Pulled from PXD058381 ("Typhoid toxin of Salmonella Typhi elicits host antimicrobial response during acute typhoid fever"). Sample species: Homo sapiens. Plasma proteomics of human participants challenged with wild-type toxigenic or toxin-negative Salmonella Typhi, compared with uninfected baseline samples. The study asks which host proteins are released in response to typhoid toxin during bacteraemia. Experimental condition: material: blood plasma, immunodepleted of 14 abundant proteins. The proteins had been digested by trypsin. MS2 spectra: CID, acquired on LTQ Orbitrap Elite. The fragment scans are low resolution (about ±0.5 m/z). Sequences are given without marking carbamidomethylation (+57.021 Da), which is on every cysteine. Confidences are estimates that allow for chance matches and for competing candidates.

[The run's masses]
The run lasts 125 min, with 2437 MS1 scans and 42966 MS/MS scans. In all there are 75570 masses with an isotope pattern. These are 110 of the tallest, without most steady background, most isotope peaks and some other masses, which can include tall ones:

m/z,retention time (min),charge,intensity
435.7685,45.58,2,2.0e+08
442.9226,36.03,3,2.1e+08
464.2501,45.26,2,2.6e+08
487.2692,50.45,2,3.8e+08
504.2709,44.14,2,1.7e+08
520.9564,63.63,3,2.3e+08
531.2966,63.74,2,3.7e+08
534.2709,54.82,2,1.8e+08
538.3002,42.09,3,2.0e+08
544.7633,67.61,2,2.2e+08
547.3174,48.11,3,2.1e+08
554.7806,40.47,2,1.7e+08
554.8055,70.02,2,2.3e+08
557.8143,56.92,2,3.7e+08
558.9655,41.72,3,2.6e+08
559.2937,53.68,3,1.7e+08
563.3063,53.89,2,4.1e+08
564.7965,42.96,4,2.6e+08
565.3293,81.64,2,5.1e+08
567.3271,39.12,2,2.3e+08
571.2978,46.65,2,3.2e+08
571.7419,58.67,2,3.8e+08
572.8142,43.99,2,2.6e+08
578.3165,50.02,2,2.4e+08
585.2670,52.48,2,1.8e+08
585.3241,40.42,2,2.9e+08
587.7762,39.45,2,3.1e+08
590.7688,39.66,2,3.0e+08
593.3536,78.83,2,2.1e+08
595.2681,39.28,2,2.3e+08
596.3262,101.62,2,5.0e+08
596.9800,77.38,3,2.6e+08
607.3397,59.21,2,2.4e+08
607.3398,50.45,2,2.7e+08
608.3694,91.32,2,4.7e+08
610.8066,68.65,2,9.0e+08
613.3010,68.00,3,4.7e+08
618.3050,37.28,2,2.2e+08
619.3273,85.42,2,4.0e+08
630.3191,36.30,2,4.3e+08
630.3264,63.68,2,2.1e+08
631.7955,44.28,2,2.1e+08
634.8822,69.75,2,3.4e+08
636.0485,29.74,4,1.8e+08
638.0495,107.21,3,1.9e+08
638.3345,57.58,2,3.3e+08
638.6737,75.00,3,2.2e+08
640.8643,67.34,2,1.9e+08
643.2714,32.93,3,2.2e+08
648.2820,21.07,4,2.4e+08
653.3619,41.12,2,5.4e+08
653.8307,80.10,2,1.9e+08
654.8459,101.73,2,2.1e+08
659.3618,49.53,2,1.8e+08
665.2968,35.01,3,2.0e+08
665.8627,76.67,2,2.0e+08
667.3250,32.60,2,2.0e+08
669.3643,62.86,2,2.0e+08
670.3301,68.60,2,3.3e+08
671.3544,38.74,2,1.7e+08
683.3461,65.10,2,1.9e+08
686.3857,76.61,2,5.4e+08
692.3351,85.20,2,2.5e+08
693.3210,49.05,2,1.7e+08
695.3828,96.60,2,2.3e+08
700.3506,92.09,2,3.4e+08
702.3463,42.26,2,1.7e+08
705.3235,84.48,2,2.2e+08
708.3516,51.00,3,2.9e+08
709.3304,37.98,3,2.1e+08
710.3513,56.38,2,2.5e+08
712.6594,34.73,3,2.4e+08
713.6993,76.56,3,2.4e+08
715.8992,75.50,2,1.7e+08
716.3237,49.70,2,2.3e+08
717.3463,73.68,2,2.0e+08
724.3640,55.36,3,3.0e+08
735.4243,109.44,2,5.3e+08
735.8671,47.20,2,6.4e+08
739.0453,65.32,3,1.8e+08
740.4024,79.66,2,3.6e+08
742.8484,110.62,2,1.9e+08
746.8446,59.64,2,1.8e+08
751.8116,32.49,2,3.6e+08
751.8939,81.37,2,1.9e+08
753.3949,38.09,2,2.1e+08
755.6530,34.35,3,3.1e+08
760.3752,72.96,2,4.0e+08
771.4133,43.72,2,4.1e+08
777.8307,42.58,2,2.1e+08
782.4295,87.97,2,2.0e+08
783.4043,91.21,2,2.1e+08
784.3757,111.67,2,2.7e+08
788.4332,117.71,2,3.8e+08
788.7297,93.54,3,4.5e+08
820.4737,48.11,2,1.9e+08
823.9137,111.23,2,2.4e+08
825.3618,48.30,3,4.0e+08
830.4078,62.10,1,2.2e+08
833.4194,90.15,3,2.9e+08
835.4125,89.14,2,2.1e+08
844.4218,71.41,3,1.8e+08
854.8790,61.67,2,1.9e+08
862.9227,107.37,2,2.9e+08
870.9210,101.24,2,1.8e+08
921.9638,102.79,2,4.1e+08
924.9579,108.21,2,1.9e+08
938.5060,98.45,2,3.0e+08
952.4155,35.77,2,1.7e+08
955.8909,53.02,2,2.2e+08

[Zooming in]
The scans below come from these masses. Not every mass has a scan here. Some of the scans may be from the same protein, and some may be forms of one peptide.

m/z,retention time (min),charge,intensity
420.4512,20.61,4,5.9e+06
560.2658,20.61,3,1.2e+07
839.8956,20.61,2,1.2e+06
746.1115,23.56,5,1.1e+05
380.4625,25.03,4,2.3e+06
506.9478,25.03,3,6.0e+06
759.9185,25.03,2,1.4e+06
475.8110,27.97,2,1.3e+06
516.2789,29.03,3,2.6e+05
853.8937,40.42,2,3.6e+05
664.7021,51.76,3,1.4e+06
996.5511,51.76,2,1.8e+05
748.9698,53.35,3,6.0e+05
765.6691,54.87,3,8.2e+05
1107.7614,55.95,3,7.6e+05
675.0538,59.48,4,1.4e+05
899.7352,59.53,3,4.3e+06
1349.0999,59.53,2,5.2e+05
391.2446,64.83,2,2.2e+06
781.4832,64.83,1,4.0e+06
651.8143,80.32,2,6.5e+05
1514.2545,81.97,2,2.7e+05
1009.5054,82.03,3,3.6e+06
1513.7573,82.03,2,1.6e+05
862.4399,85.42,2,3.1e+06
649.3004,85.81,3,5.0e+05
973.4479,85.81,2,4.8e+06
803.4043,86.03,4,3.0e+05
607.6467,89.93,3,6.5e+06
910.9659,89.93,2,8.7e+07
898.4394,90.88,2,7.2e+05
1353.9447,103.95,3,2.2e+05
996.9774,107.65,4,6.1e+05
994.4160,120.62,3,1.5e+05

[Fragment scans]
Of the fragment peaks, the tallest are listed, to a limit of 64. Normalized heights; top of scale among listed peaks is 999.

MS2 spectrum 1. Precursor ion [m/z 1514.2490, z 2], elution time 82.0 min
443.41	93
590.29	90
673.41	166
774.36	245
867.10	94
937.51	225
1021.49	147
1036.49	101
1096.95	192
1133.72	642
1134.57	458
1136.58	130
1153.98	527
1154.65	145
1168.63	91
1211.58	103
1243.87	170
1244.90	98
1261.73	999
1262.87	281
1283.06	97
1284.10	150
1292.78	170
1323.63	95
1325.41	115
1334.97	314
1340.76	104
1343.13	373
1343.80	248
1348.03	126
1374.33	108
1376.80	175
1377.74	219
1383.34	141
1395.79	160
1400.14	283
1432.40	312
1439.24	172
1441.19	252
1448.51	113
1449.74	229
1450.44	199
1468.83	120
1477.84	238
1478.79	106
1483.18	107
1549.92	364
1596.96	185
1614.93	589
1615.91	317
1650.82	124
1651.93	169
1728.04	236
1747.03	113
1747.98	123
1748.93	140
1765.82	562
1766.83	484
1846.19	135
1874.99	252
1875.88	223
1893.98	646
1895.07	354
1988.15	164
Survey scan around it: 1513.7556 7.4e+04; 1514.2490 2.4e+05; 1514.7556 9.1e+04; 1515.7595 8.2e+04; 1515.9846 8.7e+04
Interpretation: MPITYDN(deam)GFLFIHTDKPVYTPDQSVK, probability 75% or MPITYDNGFLFIHTDKPVYTPDQSVK isolated at M+1, probability 5%
Protein: Complement C5 (C5, P01031), if the peptide is right
Fragment ions (first sequence): 673.41 is y6 | 774.36 is y7 | 937.51 is y8 | 1036.49 is y9 | 1133.72 is y10 | 1261.73 is y11 | 1376.80 is y12 | 1477.84 is y13 | 1614.93 is y14 | 1728.04 is y15 | 1874.99 is y16 | 1988.15 is y17 | 1096.95 is y19 2+ | 1211.58 is y21 2+ | 1343.80 is y23 2+ | 1651.93 is b14 | 1596.96 is y14-H2O | 1334.97 is y23-H2O 2+ | 1136.58 is b10-NH3 | 1395.79 is b12-H2O | 443.41 is b4 or y4-H2O | 1153.98 is y20 2+ or b10 | 1134.57 is y10 isotope | 1262.87 is y11 isotope | 1478.79 is y13 isotope | 1615.91 is y14 isotope | 1875.88 is y16 isotope

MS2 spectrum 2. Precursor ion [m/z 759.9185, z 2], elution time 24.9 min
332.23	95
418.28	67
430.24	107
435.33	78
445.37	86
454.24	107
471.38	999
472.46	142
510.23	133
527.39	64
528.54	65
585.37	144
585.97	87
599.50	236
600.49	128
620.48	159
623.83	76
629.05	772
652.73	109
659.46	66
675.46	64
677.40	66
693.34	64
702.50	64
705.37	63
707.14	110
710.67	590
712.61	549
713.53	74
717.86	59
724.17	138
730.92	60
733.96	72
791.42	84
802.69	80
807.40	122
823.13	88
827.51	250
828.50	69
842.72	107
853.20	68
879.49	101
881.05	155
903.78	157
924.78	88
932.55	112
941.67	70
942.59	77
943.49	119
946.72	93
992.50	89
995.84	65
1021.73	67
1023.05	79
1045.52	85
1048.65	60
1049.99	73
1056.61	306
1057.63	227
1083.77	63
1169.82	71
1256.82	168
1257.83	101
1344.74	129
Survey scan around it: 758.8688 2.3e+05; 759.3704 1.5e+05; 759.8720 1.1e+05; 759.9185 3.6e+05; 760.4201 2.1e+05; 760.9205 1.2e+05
Interpretation: VYSLNDDLKPAKR, probability 99%
Protein: Complement C5 (C5, P01031)
Fragment ions: 471.38 is y4 | 599.50 is y5 | 712.61 is y6 | 827.51 is y7 | 942.59 is y8 | 1056.61 is y9 | 1169.82 is y10 | 585.37 is y10 2+ | 1256.82 is y11 | 629.05 is y11 2+ | 710.67 is y12 2+ | 807.40 is b7 | 1048.65 is b9 | 1344.74 is b12 | 454.24 is y4-NH3 | 332.23 is b3-H2O | 445.37 is b4-H2O | 675.46 is b6-NH3 | 435.33 is a4 | 472.46 is y4 isotope | 713.53 is y6 isotope | 828.50 is y7 isotope | 1057.63 is y9 isotope | 1257.83 is y11 isotope

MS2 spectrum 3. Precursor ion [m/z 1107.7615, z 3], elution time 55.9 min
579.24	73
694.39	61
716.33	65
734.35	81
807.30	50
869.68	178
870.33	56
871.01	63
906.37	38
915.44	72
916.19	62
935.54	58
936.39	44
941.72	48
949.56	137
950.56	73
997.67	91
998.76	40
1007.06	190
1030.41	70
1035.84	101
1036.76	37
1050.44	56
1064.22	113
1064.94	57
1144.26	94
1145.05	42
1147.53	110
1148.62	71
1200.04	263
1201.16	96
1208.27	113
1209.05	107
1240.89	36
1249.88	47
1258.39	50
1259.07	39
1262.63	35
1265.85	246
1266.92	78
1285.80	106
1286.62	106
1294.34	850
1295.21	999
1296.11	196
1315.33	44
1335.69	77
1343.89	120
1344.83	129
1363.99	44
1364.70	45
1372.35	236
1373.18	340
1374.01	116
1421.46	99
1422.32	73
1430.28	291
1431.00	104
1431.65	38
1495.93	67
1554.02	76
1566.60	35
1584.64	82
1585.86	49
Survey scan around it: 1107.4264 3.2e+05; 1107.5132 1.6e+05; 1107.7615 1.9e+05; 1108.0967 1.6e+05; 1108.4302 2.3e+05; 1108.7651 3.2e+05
Interpretation: DTDMDGVGDQCDNCPLEHN(deam)PDQLDSDSDR, probability 50% or DTDMDGVGDQCDN(deam)CPLEHNPDQLDSDSDR, probability 30%
Protein: Thrombospondin-1 (THBS1, P07996), if the peptide is right
Fragment ions (first sequence): 579.24 is y5 | 694.39 is y6 | 807.30 is y7 | 935.54 is y8 | 1050.44 is y9 | 1147.53 is y10 | 1262.63 is y11 | 869.68 is y15 2+ | 1007.06 is y17 2+ | 1144.26 is y19 2+ | 1208.27 is y20 2+ | 1265.85 is y21 2+ | 1294.34 is y22 2+ | 1343.89 is y23 2+ | 1430.28 is y25 2+ | 997.67 is y26 3+ | 1035.84 is y27 3+ | 734.35 is b7 | 906.37 is b9 | 1030.41 is b18 2+ | 716.33 is b7-H2O | 1372.35 is b24 2+ or y24 2+ | 936.39 is y8 isotope | 1148.62 is y10 isotope

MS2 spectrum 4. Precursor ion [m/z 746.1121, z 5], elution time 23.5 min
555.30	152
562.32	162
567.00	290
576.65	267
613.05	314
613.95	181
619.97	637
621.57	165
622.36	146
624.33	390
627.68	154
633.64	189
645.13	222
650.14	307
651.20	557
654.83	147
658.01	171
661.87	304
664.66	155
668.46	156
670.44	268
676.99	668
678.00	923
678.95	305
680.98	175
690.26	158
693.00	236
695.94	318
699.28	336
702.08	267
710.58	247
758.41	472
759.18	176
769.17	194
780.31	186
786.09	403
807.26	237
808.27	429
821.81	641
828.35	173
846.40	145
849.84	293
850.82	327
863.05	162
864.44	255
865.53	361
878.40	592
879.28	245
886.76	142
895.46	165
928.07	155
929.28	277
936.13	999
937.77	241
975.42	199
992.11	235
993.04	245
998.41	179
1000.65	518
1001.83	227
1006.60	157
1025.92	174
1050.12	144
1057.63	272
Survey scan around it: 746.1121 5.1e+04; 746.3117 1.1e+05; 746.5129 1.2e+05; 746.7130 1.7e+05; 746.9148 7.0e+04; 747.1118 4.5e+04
Interpretation: NCETHKDDQLICVNEN(deam)GGCEQYCSDHTGTKR, probability 35%
Protein: Coagulation factor VII (F7, P08709), if the peptide is right
Fragment ions: 562.32 is y5 | 699.28 is y6 | 878.40 is y15 2+ | 936.13 is y16 2+ | 1000.65 is y17 2+ | 1057.63 is y18 2+ | 678.00 is b11 2+ | 864.44 is b14 2+ | 676.99 is y11 2+ or b17 3+

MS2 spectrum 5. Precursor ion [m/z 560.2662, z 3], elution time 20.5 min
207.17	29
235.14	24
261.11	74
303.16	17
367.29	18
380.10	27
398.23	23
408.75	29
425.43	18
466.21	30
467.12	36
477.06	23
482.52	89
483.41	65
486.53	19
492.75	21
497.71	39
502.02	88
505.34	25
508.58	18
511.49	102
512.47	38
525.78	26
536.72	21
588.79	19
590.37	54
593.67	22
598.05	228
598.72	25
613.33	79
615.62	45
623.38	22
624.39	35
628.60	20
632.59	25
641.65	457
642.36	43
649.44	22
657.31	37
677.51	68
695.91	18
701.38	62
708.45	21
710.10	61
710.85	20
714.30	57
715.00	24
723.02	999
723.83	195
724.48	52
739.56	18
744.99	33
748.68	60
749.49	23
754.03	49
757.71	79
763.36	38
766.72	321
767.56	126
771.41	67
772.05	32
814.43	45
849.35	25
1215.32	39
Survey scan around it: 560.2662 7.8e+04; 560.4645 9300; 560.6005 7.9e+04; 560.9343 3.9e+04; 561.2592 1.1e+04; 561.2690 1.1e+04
Interpretation: FSYSSGHVHLSSENK, probability 99%
Protein: Complement C5 (C5, P01031)
Fragment ions: 261.11 is y2 | 677.51 is y6 | 814.43 is y7 | 525.78 is y9 2+ | 598.05 is y11 2+ | 641.65 is y12 2+ | 723.02 is y13 2+ | 482.52 is y13 3+ | 766.72 is y14 2+ | 511.49 is y14 3+ | 235.14 is b2 | 398.23 is b3 | 502.02 is b9 2+ | 710.10 is b13 2+ | 207.17 is a2

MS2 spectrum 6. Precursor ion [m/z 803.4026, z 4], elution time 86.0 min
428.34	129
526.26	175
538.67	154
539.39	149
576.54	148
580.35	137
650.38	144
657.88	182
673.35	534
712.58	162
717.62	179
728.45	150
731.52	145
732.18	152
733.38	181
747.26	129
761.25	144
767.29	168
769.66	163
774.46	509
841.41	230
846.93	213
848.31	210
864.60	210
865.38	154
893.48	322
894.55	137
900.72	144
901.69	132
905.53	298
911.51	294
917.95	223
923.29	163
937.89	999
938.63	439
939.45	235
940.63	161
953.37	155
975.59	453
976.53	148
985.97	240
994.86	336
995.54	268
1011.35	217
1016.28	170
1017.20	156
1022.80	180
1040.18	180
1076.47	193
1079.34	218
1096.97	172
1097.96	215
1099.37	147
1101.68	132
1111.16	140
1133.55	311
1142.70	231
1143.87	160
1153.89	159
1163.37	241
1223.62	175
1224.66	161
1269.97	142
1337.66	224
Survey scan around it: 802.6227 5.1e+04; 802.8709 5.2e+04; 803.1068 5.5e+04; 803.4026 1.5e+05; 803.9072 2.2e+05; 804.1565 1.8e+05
Interpretation: (fo)-RMPITYDNGFLFIHTDKPVYTPDQSVK, probability 35%
Protein: Complement C5 (C5, P01031), if the peptide is right
Fragment ions: 673.35 is y6 | 774.46 is y7 | 1133.55 is y10 | 864.60 is y15 2+ | 937.89 is y16 2+ | 994.86 is y17 2+ | 1096.97 is y19 2+ | 1153.89 is y20 2+ | 769.66 is y20 3+ | 526.26 is b4 | 905.53 is b7 | 1076.47 is b9 | 1223.62 is b10 | 917.95 is b15 2+ | 975.59 is b16 2+ | 1269.97 is b21 2+ | 1224.66 is b10 isotope

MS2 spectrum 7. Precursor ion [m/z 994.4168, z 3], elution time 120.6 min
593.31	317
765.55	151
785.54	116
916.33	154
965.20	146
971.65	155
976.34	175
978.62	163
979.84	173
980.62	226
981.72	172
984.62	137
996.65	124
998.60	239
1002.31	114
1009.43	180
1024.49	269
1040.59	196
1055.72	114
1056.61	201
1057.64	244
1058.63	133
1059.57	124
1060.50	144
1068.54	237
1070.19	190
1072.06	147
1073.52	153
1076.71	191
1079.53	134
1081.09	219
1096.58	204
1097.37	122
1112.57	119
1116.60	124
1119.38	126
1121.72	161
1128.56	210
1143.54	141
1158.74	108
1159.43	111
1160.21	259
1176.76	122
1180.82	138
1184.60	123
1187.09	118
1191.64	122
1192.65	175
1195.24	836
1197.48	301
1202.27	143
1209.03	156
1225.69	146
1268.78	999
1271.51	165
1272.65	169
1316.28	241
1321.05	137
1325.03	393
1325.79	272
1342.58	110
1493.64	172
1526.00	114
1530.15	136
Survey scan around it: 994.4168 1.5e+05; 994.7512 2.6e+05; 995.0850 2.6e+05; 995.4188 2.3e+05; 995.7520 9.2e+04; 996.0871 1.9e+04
Interpretation: DTTCSSCQAFLANLDEFAEDIFLN(-nh3)GC, probability 40%
Protein: Complement C5 (C5, P01031), if the peptide is right
Fragment ions: 593.31 is y5 | 1271.51 is b11 | 1342.58 is b12 | 785.54 is b14 2+ | 1081.09 is b19 2+ | 1195.24 is b21 2+ | 1268.78 is b22 2+ | 1325.03 is b23 2+

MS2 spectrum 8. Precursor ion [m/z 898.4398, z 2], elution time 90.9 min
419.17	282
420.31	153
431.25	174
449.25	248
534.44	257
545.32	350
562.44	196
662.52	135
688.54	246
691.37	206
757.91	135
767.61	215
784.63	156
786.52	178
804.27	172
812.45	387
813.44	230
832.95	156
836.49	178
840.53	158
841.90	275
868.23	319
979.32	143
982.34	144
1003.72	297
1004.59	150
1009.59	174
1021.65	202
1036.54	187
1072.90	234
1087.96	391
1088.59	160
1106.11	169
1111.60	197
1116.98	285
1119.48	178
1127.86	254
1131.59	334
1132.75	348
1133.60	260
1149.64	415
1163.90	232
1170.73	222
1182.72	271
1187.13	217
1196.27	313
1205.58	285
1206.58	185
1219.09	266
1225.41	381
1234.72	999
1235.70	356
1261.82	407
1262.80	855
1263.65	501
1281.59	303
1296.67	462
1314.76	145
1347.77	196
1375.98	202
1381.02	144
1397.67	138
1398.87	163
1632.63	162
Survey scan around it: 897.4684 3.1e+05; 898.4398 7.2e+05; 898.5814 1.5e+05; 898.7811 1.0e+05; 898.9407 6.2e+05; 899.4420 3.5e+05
Interpretation: VEGLTFQQN(deam)SLNWMK, probability 65% or VEGLTFQQ(deam)NSLNWMK, probability 25%
Protein: Angiotensinogen (AGT, P01019)
Fragment ions (first sequence): 691.37 is y5 | 1021.65 is y8 | 1149.64 is y9 | 1296.67 is y10 | 1397.67 is y11 | 784.63 is y13 2+ | 1088.59 is b10-NH3 | 1314.76 is b12-H2O

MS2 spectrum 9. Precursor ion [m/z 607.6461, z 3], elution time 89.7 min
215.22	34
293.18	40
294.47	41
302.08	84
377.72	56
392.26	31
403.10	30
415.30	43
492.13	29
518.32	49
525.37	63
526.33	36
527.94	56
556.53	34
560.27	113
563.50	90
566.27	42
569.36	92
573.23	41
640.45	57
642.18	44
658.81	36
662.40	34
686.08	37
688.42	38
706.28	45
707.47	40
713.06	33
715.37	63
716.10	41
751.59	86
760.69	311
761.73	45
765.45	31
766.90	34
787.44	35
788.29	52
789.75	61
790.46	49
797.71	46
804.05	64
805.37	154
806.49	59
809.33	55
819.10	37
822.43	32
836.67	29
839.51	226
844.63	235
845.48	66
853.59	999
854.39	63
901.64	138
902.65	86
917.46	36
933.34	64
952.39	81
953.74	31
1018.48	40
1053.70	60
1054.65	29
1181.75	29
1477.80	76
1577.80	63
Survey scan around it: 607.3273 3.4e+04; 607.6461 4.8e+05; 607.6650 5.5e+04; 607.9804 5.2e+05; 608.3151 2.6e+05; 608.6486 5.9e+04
Interpretation: YEVQGEVFTKPQLWP, probability 99%
Protein: C-reactive protein (CRP, P02741)
Fragment ions: 302.08 is y2 | 415.30 is y3 | 715.37 is y12 2+ | 293.18 is b2 | 392.26 is b3 | 706.28 is b6 | 805.37 is b7 | 952.39 is b8 | 1181.75 is b10 | 760.69 is b13 2+ | 853.59 is b14 2+ | 525.37 is y4-H2O | 560.27 is b5-NH3 | 787.44 is b7-H2O | 518.32 is b9-H2O 2+ | 844.63 is b14-H2O 2+ | 751.59 is b13-H2O 2+ or y6-NH3 | 806.49 is b7 isotope

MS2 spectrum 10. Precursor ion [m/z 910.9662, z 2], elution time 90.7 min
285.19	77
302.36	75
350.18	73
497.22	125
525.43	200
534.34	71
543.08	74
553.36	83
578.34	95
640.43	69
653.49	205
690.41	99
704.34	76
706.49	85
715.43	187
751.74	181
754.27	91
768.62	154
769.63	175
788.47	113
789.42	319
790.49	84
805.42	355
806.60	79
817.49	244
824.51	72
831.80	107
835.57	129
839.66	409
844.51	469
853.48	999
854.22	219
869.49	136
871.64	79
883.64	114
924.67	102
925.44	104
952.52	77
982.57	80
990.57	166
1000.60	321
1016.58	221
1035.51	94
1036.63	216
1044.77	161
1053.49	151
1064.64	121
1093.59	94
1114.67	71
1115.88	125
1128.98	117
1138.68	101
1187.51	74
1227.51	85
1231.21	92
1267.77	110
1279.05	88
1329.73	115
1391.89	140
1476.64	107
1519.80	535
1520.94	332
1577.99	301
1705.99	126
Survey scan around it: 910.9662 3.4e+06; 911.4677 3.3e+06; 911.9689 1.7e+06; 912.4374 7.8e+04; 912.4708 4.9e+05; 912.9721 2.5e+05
The same neutral mass as scan 9, in a different charge state. Shared peaks include scan 9's b7, b8, b14 2+, y2 and y12 2+.
Interpretation: YEVQGEVFTKPQLWP, probability 99%
Protein: C-reactive protein (CRP, P02741)
Fragment ions: 302.36 is y2 | 640.43 is y5 | 768.62 is y6 | 869.49 is y7 | 1016.58 is y8 | 715.43 is y12 2+ | 805.42 is b7 | 952.52 is b8 | 1053.49 is b9 | 704.34 is b12 2+ | 1519.80 is b13 | 1705.99 is b14 | 853.48 is b14 2+ | 285.19 is y2-NH3 | 788.47 is b7-NH3 | 1035.51 is b9-H2O | 844.51 is b14-H2O 2+ | 706.49 is y12-H2O 2+ or b6 | 806.60 is b7 isotope | 1520.94 is b13 isotope

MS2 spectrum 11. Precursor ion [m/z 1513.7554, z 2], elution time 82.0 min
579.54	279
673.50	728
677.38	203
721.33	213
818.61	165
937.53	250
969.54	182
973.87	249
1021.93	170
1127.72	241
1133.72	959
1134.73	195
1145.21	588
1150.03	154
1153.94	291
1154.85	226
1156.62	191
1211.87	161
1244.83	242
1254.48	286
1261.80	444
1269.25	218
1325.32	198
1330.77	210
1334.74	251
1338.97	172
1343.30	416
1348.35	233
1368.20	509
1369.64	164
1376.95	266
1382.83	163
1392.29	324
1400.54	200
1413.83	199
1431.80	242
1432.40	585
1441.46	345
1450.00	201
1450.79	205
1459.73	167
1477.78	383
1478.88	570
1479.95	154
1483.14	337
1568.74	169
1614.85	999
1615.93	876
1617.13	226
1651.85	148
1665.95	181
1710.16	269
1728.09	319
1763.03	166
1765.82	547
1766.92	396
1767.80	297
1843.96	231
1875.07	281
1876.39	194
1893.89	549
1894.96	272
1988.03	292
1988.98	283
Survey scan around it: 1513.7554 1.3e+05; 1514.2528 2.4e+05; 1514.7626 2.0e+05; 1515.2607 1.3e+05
Interpretation: MPITYDNGFLFIHTDKPVYTPDQSVK, probability 90%
Protein: Complement C5 (C5, P01031)
Fragment ions: 673.50 is y6 | 937.53 is y8 | 1133.72 is y10 | 1261.80 is y11 | 1376.95 is y12 | 1477.78 is y13 | 1614.85 is y14 | 1728.09 is y15 | 1875.07 is y16 | 1988.03 is y17 | 1153.94 is y20 2+ | 1343.30 is y23 2+ | 721.33 is b6 | 1765.82 is b15 | 1893.89 is b16 | 1459.73 is y13-H2O | 1615.93 is y14 isotope | 1766.92 is b15 isotope | 1894.96 is b16 isotope | 1988.98 is y17 isotope

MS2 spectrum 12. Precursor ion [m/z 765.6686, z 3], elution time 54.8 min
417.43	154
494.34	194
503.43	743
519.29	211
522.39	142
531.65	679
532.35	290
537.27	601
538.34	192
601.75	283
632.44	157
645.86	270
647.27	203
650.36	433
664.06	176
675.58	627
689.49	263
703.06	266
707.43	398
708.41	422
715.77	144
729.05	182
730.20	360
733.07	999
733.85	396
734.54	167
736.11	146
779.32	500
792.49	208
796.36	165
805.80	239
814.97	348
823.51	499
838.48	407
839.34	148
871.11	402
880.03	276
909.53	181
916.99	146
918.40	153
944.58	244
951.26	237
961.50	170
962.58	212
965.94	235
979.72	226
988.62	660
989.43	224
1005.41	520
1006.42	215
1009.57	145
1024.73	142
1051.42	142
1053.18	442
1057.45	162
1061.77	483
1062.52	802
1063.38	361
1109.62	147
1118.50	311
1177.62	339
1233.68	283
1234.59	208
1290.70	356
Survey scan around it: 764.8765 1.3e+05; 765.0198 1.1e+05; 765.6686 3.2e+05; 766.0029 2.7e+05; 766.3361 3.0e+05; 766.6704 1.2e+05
Interpretation: (fo)-HYSSSRSGGGGGGGGCGGGGGVSSLR, probability 30%
Protein: Keratin, type I cytoskeletal 10 (KRT10, P13645) (or a close relative), a common contaminant, if the peptide is right
Fragment ions: 675.58 is y7 | 532.35 is y12 2+ | 1177.62 is y14 | 417.43 is b7 2+ | 531.65 is b11 2+ | 1118.50 is b12

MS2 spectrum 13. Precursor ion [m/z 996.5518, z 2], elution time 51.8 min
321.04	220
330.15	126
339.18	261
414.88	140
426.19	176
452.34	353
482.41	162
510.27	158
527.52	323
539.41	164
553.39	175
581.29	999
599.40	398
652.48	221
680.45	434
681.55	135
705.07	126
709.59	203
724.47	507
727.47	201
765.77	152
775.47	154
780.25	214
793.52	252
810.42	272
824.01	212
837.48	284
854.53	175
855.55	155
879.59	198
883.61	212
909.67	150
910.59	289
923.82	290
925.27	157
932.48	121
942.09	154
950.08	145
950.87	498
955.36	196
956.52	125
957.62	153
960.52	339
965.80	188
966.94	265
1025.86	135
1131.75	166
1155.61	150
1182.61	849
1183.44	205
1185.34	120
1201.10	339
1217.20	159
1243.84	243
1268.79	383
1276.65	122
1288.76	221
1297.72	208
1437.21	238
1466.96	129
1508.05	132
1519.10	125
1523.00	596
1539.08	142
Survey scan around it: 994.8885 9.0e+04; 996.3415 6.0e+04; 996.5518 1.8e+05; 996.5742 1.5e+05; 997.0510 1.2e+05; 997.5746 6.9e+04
Interpretation: (fo)-ANAGKPKDPTFIPAPIQAK, probability 90%
Protein: Angiotensinogen (AGT, P01019)
Fragment ions: 724.47 is y7 | 837.48 is y8 | 1182.61 is y11 | 1297.72 is y12 | 1523.00 is y14 | 854.53 is y16 2+ | 810.42 is b8 | 1155.61 is b11 | 1268.79 is b12 | 452.34 is b5-H2O | 793.52 is b8-NH3 | 539.41 is a6 or y5-NH3 | 1183.44 is y11 isotope

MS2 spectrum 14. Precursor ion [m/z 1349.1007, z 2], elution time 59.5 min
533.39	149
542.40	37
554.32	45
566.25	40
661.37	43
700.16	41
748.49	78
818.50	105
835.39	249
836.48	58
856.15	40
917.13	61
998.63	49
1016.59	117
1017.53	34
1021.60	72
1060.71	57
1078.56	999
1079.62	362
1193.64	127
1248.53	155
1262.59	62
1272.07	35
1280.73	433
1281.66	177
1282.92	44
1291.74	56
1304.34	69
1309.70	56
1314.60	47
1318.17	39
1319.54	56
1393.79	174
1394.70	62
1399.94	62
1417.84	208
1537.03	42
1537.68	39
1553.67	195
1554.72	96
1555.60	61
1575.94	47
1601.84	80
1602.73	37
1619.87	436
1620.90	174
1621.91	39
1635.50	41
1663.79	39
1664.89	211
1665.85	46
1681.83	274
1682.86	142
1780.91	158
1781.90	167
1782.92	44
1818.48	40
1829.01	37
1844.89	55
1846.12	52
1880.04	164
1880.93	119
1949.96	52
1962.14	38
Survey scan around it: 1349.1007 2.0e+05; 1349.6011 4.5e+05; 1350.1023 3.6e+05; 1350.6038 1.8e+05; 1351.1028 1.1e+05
Interpretation: TTGGKDEEVVQCLSDGWSSQPTCR, probability 99%
Protein: Coagulation factor XIII B chain (F13B, P05160)
Fragment ions: 533.39 is y4 | 748.49 is y6 | 835.39 is y7 | 1021.60 is y8 | 1078.56 is y9 | 1193.64 is y10 | 1280.73 is y11 | 1393.79 is y12 | 1553.67 is y13 | 1681.83 is y14 | 1780.91 is y15 | 1880.04 is y16 | 1248.53 is y22 2+ | 818.50 is b8 | 1016.59 is b10 | 1417.84 is b13 | 1619.87 is b15 | 1949.96 is b18 | 1262.59 is y11-H2O | 1663.79 is y14-H2O | 1664.89 is y14-NH3 | 542.40 is b6-H2O | 998.63 is b10-H2O | 1601.84 is b15-H2O | 1844.89 is b17-H2O | 836.48 is y7 isotope | 1017.53 is b10 isotope | 1079.62 is y9 isotope | 1281.66 is y11 isotope | 1394.70 is y12 isotope | 1554.72 is y13 isotope | 1620.90 is b15 isotope | 1665.85 is y14-NH3 isotope | 1682.86 is y14 isotope | 1781.90 is y15 isotope | 1880.93 is y16 isotope

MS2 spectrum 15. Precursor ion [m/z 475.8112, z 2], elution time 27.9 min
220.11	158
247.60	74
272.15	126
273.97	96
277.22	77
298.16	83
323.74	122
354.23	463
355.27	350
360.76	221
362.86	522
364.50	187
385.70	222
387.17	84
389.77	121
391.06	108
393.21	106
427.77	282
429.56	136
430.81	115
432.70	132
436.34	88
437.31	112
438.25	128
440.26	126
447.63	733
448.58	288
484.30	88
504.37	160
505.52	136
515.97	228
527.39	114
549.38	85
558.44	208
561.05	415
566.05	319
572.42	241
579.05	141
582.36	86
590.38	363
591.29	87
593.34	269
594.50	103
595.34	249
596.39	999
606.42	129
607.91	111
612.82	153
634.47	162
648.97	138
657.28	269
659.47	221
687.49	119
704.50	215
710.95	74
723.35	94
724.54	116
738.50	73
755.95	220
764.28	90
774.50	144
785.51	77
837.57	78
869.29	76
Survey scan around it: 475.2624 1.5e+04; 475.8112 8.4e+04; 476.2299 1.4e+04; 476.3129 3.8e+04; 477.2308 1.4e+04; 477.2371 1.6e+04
Interpretation: LIKPINPR, probability 95%
Protein: Vitamin K-dependent protein S (PROS1, P07225)
Fragment ions: 272.15 is y2 | 596.39 is y5 | 724.54 is y6 | 362.86 is y6 2+ | 837.57 is y7

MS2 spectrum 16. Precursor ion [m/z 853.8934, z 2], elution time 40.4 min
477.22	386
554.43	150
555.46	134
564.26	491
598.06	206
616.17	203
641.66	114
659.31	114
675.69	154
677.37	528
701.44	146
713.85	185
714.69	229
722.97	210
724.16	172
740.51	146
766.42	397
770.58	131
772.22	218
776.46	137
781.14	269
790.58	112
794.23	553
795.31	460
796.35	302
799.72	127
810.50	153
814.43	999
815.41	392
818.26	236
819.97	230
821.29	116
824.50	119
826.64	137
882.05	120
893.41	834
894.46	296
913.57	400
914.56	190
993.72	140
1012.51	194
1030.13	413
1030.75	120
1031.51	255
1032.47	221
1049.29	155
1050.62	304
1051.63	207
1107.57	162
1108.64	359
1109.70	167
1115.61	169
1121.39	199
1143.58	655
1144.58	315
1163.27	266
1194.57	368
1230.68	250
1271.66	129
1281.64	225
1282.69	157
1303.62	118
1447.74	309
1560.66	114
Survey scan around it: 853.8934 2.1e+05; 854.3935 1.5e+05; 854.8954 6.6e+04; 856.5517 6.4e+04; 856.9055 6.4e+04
Against scan 5, this peptide measures about 28.00 Da heavier. The peaks in common include that scan's y6, y7, y11 2+, y13 2+ and y14 2+.
Interpretation: (fo)-FSYSSGHVHLSSENK, probability 90%
Protein: Complement C5 (C5, P01031)
Fragment ions: 477.22 is y4 | 564.26 is y5 | 677.37 is y6 | 814.43 is y7 | 913.57 is y8 | 1050.62 is y9 | 1107.57 is y10 | 554.43 is y10 2+ | 1194.57 is y11 | 598.06 is y11 2+ | 1281.64 is y12 | 722.97 is y13 2+ | 766.42 is y14 2+ | 794.23 is b7 | 893.41 is b8 | 1143.58 is b10 | 1230.68 is b11 | 1560.66 is b14 | 1012.51 is b9-H2O | 659.31 is y6-H2O or b12 2+ | 815.41 is y7 isotope | 894.46 is b8 isotope | 914.56 is y8 isotope | 1051.63 is y9 isotope | 1144.58 is b10 isotope | 1282.69 is y12 isotope

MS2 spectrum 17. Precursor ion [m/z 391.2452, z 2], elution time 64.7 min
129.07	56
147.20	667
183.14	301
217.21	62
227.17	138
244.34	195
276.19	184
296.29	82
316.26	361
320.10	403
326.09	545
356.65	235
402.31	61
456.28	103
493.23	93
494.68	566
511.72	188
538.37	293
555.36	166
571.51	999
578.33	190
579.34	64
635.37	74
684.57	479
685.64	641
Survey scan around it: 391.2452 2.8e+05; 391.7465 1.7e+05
Interpretation: PLDLVPK, probability 99%
Protein: Complement C5 (C5, P01031)
Fragment ions: 147.20 is y1 | 244.34 is y2 | 456.28 is y4 | 571.51 is y5 | 684.57 is y6 | 326.09 is b3 | 538.37 is b5 | 635.37 is b6 | 129.07 is y1-H2O | 227.17 is y2-NH3 | 183.14 is a2

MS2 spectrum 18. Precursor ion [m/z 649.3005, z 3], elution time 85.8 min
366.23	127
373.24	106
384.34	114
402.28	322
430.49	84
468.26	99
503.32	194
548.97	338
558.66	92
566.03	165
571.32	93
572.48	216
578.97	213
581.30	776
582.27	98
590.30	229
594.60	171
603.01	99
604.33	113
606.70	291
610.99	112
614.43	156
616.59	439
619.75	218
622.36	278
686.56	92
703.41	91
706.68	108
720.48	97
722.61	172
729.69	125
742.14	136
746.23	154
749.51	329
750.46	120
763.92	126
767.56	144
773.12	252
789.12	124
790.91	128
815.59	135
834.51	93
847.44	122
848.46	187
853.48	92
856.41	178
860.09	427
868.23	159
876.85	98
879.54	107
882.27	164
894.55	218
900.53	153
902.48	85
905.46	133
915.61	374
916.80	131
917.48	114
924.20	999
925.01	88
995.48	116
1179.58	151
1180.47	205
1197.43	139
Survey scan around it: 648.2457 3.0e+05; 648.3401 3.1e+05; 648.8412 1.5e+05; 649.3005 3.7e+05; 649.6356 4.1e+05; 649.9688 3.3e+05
Interpretation: DTCFEGGDITTVFTPSAK, probability 90%
Protein: Coagulation factor XI (F11, P03951)
Fragment ions: 402.28 is y4 | 503.32 is y5 | 749.51 is y7 | 1179.58 is y11 | 882.27 is b8 | 995.48 is b9 | 548.97 is b10 2+ | 1197.43 is b11 | 722.61 is b13 2+ | 773.12 is b14 2+ | 900.53 is b17 2+ | 581.30 is y11-H2O 2+ | 384.34 is y4-H2O or b7 2+ | 590.30 is y11 2+ or b11-H2O 2+ | 750.46 is y7 isotope

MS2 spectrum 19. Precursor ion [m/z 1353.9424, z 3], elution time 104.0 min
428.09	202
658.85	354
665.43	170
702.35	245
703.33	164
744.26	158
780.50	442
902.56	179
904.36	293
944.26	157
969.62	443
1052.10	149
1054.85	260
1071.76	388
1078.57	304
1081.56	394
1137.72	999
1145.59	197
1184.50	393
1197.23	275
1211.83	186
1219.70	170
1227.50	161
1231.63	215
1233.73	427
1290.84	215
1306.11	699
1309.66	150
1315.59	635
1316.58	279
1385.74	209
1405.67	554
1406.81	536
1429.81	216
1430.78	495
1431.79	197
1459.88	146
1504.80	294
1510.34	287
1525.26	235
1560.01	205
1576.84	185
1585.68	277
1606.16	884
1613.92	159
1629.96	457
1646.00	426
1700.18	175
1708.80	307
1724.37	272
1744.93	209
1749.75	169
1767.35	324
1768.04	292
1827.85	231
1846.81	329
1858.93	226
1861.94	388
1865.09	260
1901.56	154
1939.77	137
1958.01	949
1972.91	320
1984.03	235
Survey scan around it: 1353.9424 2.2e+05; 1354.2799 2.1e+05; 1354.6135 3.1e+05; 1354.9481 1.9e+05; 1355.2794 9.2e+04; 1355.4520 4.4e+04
Interpretation: VEIWHGGSWGTVCDDSWDLDDAQVVCQQLGCGPALK isolated at M+1, probability 80% or VEIWHGGSWGTVCDDSWDLDDAQ(deam)VVCQQLGCGPALK, probability 5%
Protein: Scavenger receptor cysteine-rich type 1 protein M130 (CD163, Q86VB7)
Fragment ions (first sequence): 428.09 is y4 | 702.35 is y7 | 1071.76 is y10 | 1231.63 is y11 | 1429.81 is y13 | 1858.93 is y17 | 665.43 is b5 | 1309.66 is b12 | 1972.91 is b17 | 1315.59 is b23 2+ | 1865.09 is b33 2+ | 1405.67 is b25-H2O 2+ | 1613.92 is b28-H2O 2+

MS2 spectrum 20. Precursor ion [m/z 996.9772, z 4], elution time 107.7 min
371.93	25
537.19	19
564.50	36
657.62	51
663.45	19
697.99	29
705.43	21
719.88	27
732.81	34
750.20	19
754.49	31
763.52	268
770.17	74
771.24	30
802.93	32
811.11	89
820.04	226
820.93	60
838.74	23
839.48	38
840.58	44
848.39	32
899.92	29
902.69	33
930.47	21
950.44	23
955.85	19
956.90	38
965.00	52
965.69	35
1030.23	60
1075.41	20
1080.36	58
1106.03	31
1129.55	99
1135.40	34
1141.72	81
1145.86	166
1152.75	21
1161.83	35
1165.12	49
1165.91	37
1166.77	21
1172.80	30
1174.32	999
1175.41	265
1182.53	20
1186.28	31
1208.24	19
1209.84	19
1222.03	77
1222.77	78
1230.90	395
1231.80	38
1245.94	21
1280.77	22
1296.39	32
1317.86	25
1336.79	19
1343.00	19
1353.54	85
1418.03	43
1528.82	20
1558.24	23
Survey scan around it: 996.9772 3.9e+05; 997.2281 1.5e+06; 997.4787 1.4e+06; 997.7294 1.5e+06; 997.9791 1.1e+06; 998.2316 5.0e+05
Interpretation: HLIVTPSGCGEQN(deam)MIGMTPTVIAVHYLDETEQWEK, probability 35% or HLIVTPSGCGEQNMIGMTPTVIAVHYLDETEQ(deam)WEK, probability 30% or HLIVTPSGCGEQ(deam)NMIGMTPTVIAVHYLDETEQWEK, probability 20%
Protein: Complement C3 (C3, P01024), if the peptide is right
Fragment ions (first sequence): 930.47 is y15 2+ | 1145.86 is y19 2+ | 1174.32 is y20 2+ | 1230.90 is y21 2+ | 1296.39 is y22 2+ | 1353.54 is y23 2+ | 564.50 is b5 | 697.99 is b13 2+ | 763.52 is b14 2+ | 820.04 is b15 2+ | 848.39 is b16 2+ | 811.11 is b15-H2O 2+

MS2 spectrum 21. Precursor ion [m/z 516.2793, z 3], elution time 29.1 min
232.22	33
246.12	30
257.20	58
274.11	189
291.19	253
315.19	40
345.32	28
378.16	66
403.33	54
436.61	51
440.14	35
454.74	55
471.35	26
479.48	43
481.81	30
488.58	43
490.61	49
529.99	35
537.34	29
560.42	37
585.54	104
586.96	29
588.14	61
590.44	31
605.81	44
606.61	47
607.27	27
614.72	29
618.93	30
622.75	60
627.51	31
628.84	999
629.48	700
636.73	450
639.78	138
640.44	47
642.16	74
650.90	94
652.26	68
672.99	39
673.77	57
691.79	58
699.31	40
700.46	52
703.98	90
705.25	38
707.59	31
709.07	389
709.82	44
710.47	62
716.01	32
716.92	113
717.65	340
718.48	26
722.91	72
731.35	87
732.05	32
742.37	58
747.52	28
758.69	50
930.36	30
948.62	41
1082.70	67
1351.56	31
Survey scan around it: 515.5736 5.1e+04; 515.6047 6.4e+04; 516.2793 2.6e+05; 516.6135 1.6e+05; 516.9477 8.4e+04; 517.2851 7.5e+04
Against scan 2, this peptide measures about 27.99 Da heavier. The peaks in common include scan 2's y4, y10 2+, y11 2+ and y12 2+.
Interpretation: (fo)-VYSLNDDLKPAKR, probability 75%
Protein: Complement C5 (C5, P01031), if the peptide is right
Fragment ions: 471.35 is y4 | 585.54 is y10 2+ | 628.84 is y11 2+ | 710.47 is y12 2+ | 291.19 is b2 | 378.16 is b3 | 948.62 is b8 | 274.11 is b2-NH3

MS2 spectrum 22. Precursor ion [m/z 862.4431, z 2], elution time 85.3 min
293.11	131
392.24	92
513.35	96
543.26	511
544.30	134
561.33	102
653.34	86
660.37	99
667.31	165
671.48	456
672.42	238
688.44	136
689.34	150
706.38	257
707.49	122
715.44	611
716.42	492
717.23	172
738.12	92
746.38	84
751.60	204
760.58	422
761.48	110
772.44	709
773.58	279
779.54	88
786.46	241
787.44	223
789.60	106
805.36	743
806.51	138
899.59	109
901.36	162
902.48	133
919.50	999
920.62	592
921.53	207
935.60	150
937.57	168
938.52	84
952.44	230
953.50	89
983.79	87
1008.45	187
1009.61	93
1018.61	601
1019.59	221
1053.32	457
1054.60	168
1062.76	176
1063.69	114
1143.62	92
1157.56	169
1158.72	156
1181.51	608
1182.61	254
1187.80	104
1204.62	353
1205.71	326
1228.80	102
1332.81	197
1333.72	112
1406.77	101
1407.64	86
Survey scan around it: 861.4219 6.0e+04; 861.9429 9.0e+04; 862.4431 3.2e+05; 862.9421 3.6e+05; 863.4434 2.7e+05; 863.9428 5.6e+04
Relative to scan 9, this peptide measures about 97.04 Da lighter. Shared peaks include that scan's b2, b3, b6, b7, b8, b10 and b13 2+.
Interpretation: YEVQGEVFTKPQLW, probability 99%
Protein: C-reactive protein (CRP, P02741)
Fragment ions: 543.26 is y4 | 671.48 is y5 | 772.44 is y6 | 919.50 is y7 | 1018.61 is y8 | 1204.62 is y10 | 1332.81 is y11 | 293.11 is b2 | 392.24 is b3 | 706.38 is b6 | 805.36 is b7 | 952.44 is b8 | 1181.51 is b10 | 1406.77 is b12 | 760.58 is b13 2+ | 653.34 is y5-H2O | 689.34 is b6-NH3 | 544.30 is y4 isotope | 672.42 is y5 isotope | 707.49 is b6 isotope | 773.58 is y6 isotope | 806.51 is b7 isotope | 920.62 is y7 isotope | 953.50 is b8 isotope | 1019.59 is y8 isotope | 1182.61 is b10 isotope | 1205.71 is y10 isotope | 1333.72 is y11 isotope | 1407.64 is b12 isotope

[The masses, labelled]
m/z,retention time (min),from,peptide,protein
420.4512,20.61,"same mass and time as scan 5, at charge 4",FSYSSGHVHLSSENK,C5
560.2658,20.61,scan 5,FSYSSGHVHLSSENK,C5
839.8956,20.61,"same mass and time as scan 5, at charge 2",FSYSSGHVHLSSENK,C5
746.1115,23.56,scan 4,NCETHKDDQLICVNEN(deam)GGCEQYCSDHTGTKR (only a guess),"F7, if the peptide is right"
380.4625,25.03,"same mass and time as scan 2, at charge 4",VYSLNDDLKPAKR,C5
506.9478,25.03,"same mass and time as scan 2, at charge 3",VYSLNDDLKPAKR,C5
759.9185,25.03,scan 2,VYSLNDDLKPAKR,C5
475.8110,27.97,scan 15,LIKPINPR,PROS1
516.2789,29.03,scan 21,(fo)-VYSLNDDLKPAKR (uncertain),"C5, if the peptide is right"
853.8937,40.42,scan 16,(fo)-FSYSSGHVHLSSENK,C5
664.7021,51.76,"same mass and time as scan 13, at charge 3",(fo)-ANAGKPKDPTFIPAPIQAK,AGT
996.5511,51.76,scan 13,(fo)-ANAGKPKDPTFIPAPIQAK,AGT
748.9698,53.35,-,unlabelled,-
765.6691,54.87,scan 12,(fo)-HYSSSRSGGGGGGGGCGGGGGVSSLR (only a guess),"KRT10 (or a close relative), a contaminant, if the peptide is right"
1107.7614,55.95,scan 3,DTDMDGVGDQCDNCPLEHN(deam)PDQLDSDSDR (only a guess),"THBS1, if the peptide is right"
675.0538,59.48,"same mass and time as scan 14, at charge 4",TTGGKDEEVVQCLSDGWSSQPTCR,F13B
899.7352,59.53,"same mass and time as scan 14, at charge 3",TTGGKDEEVVQCLSDGWSSQPTCR,F13B
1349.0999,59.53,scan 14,TTGGKDEEVVQCLSDGWSSQPTCR,F13B
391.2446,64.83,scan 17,PLDLVPK,C5
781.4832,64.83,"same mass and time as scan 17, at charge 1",PLDLVPK,C5
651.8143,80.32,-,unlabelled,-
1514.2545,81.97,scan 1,MPITYDN(deam)GFLFIHTDKPVYTPDQSVK (uncertain),"C5, if the peptide is right"
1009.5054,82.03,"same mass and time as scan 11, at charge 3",MPITYDNGFLFIHTDKPVYTPDQSVK,C5
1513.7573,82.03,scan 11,MPITYDNGFLFIHTDKPVYTPDQSVK,C5
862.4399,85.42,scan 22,YEVQGEVFTKPQLW,CRP
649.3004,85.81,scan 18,DTCFEGGDITTVFTPSAK,F11
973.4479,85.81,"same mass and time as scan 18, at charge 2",DTCFEGGDITTVFTPSAK,F11
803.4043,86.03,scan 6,(fo)-RMPITYDNGFLFIHTDKPVYTPDQSVK (only a guess),"C5, if the peptide is right"
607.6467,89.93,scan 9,YEVQGEVFTKPQLWP,CRP
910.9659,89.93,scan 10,YEVQGEVFTKPQLWP,CRP
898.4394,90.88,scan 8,VEGLTFQQN(deam)SLNWMK (site uncertain),AGT
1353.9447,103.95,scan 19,VEIWHGGSWGTVCDDSWDLDDAQVVCQQLGCGPALK isolated at M+1 (uncertain),CD163
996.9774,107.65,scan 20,HLIVTPSGCGEQN(deam)MIGMTPTVIAVHYLDETEQWEK (only a guess),"C3, if the peptide is right"
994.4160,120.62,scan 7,DTTCSSCQAFLANLDEFAEDIFLN(-nh3)GC (only a guess),"C5, if the peptide is right"

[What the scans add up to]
- Scans 2, 5, 11, 16 and 17: 4 peptides of Complement C5 (C5, P01031). These scans cover residues 64-78, 117-142, 145-157 and 964-970 of its 1676 residues. Scans 1, 6, 7 and 21 may belong here too.
- Scans 8 and 13: 2 peptides of Angiotensinogen (AGT, P01019). These scans cover residues 48-66 and 347-361 of its 476 residues.
- Scans 9, 10 and 22: 2 peptides of C-reactive protein (CRP, P02741). These scans cover residues 210-224 of its 224 residues.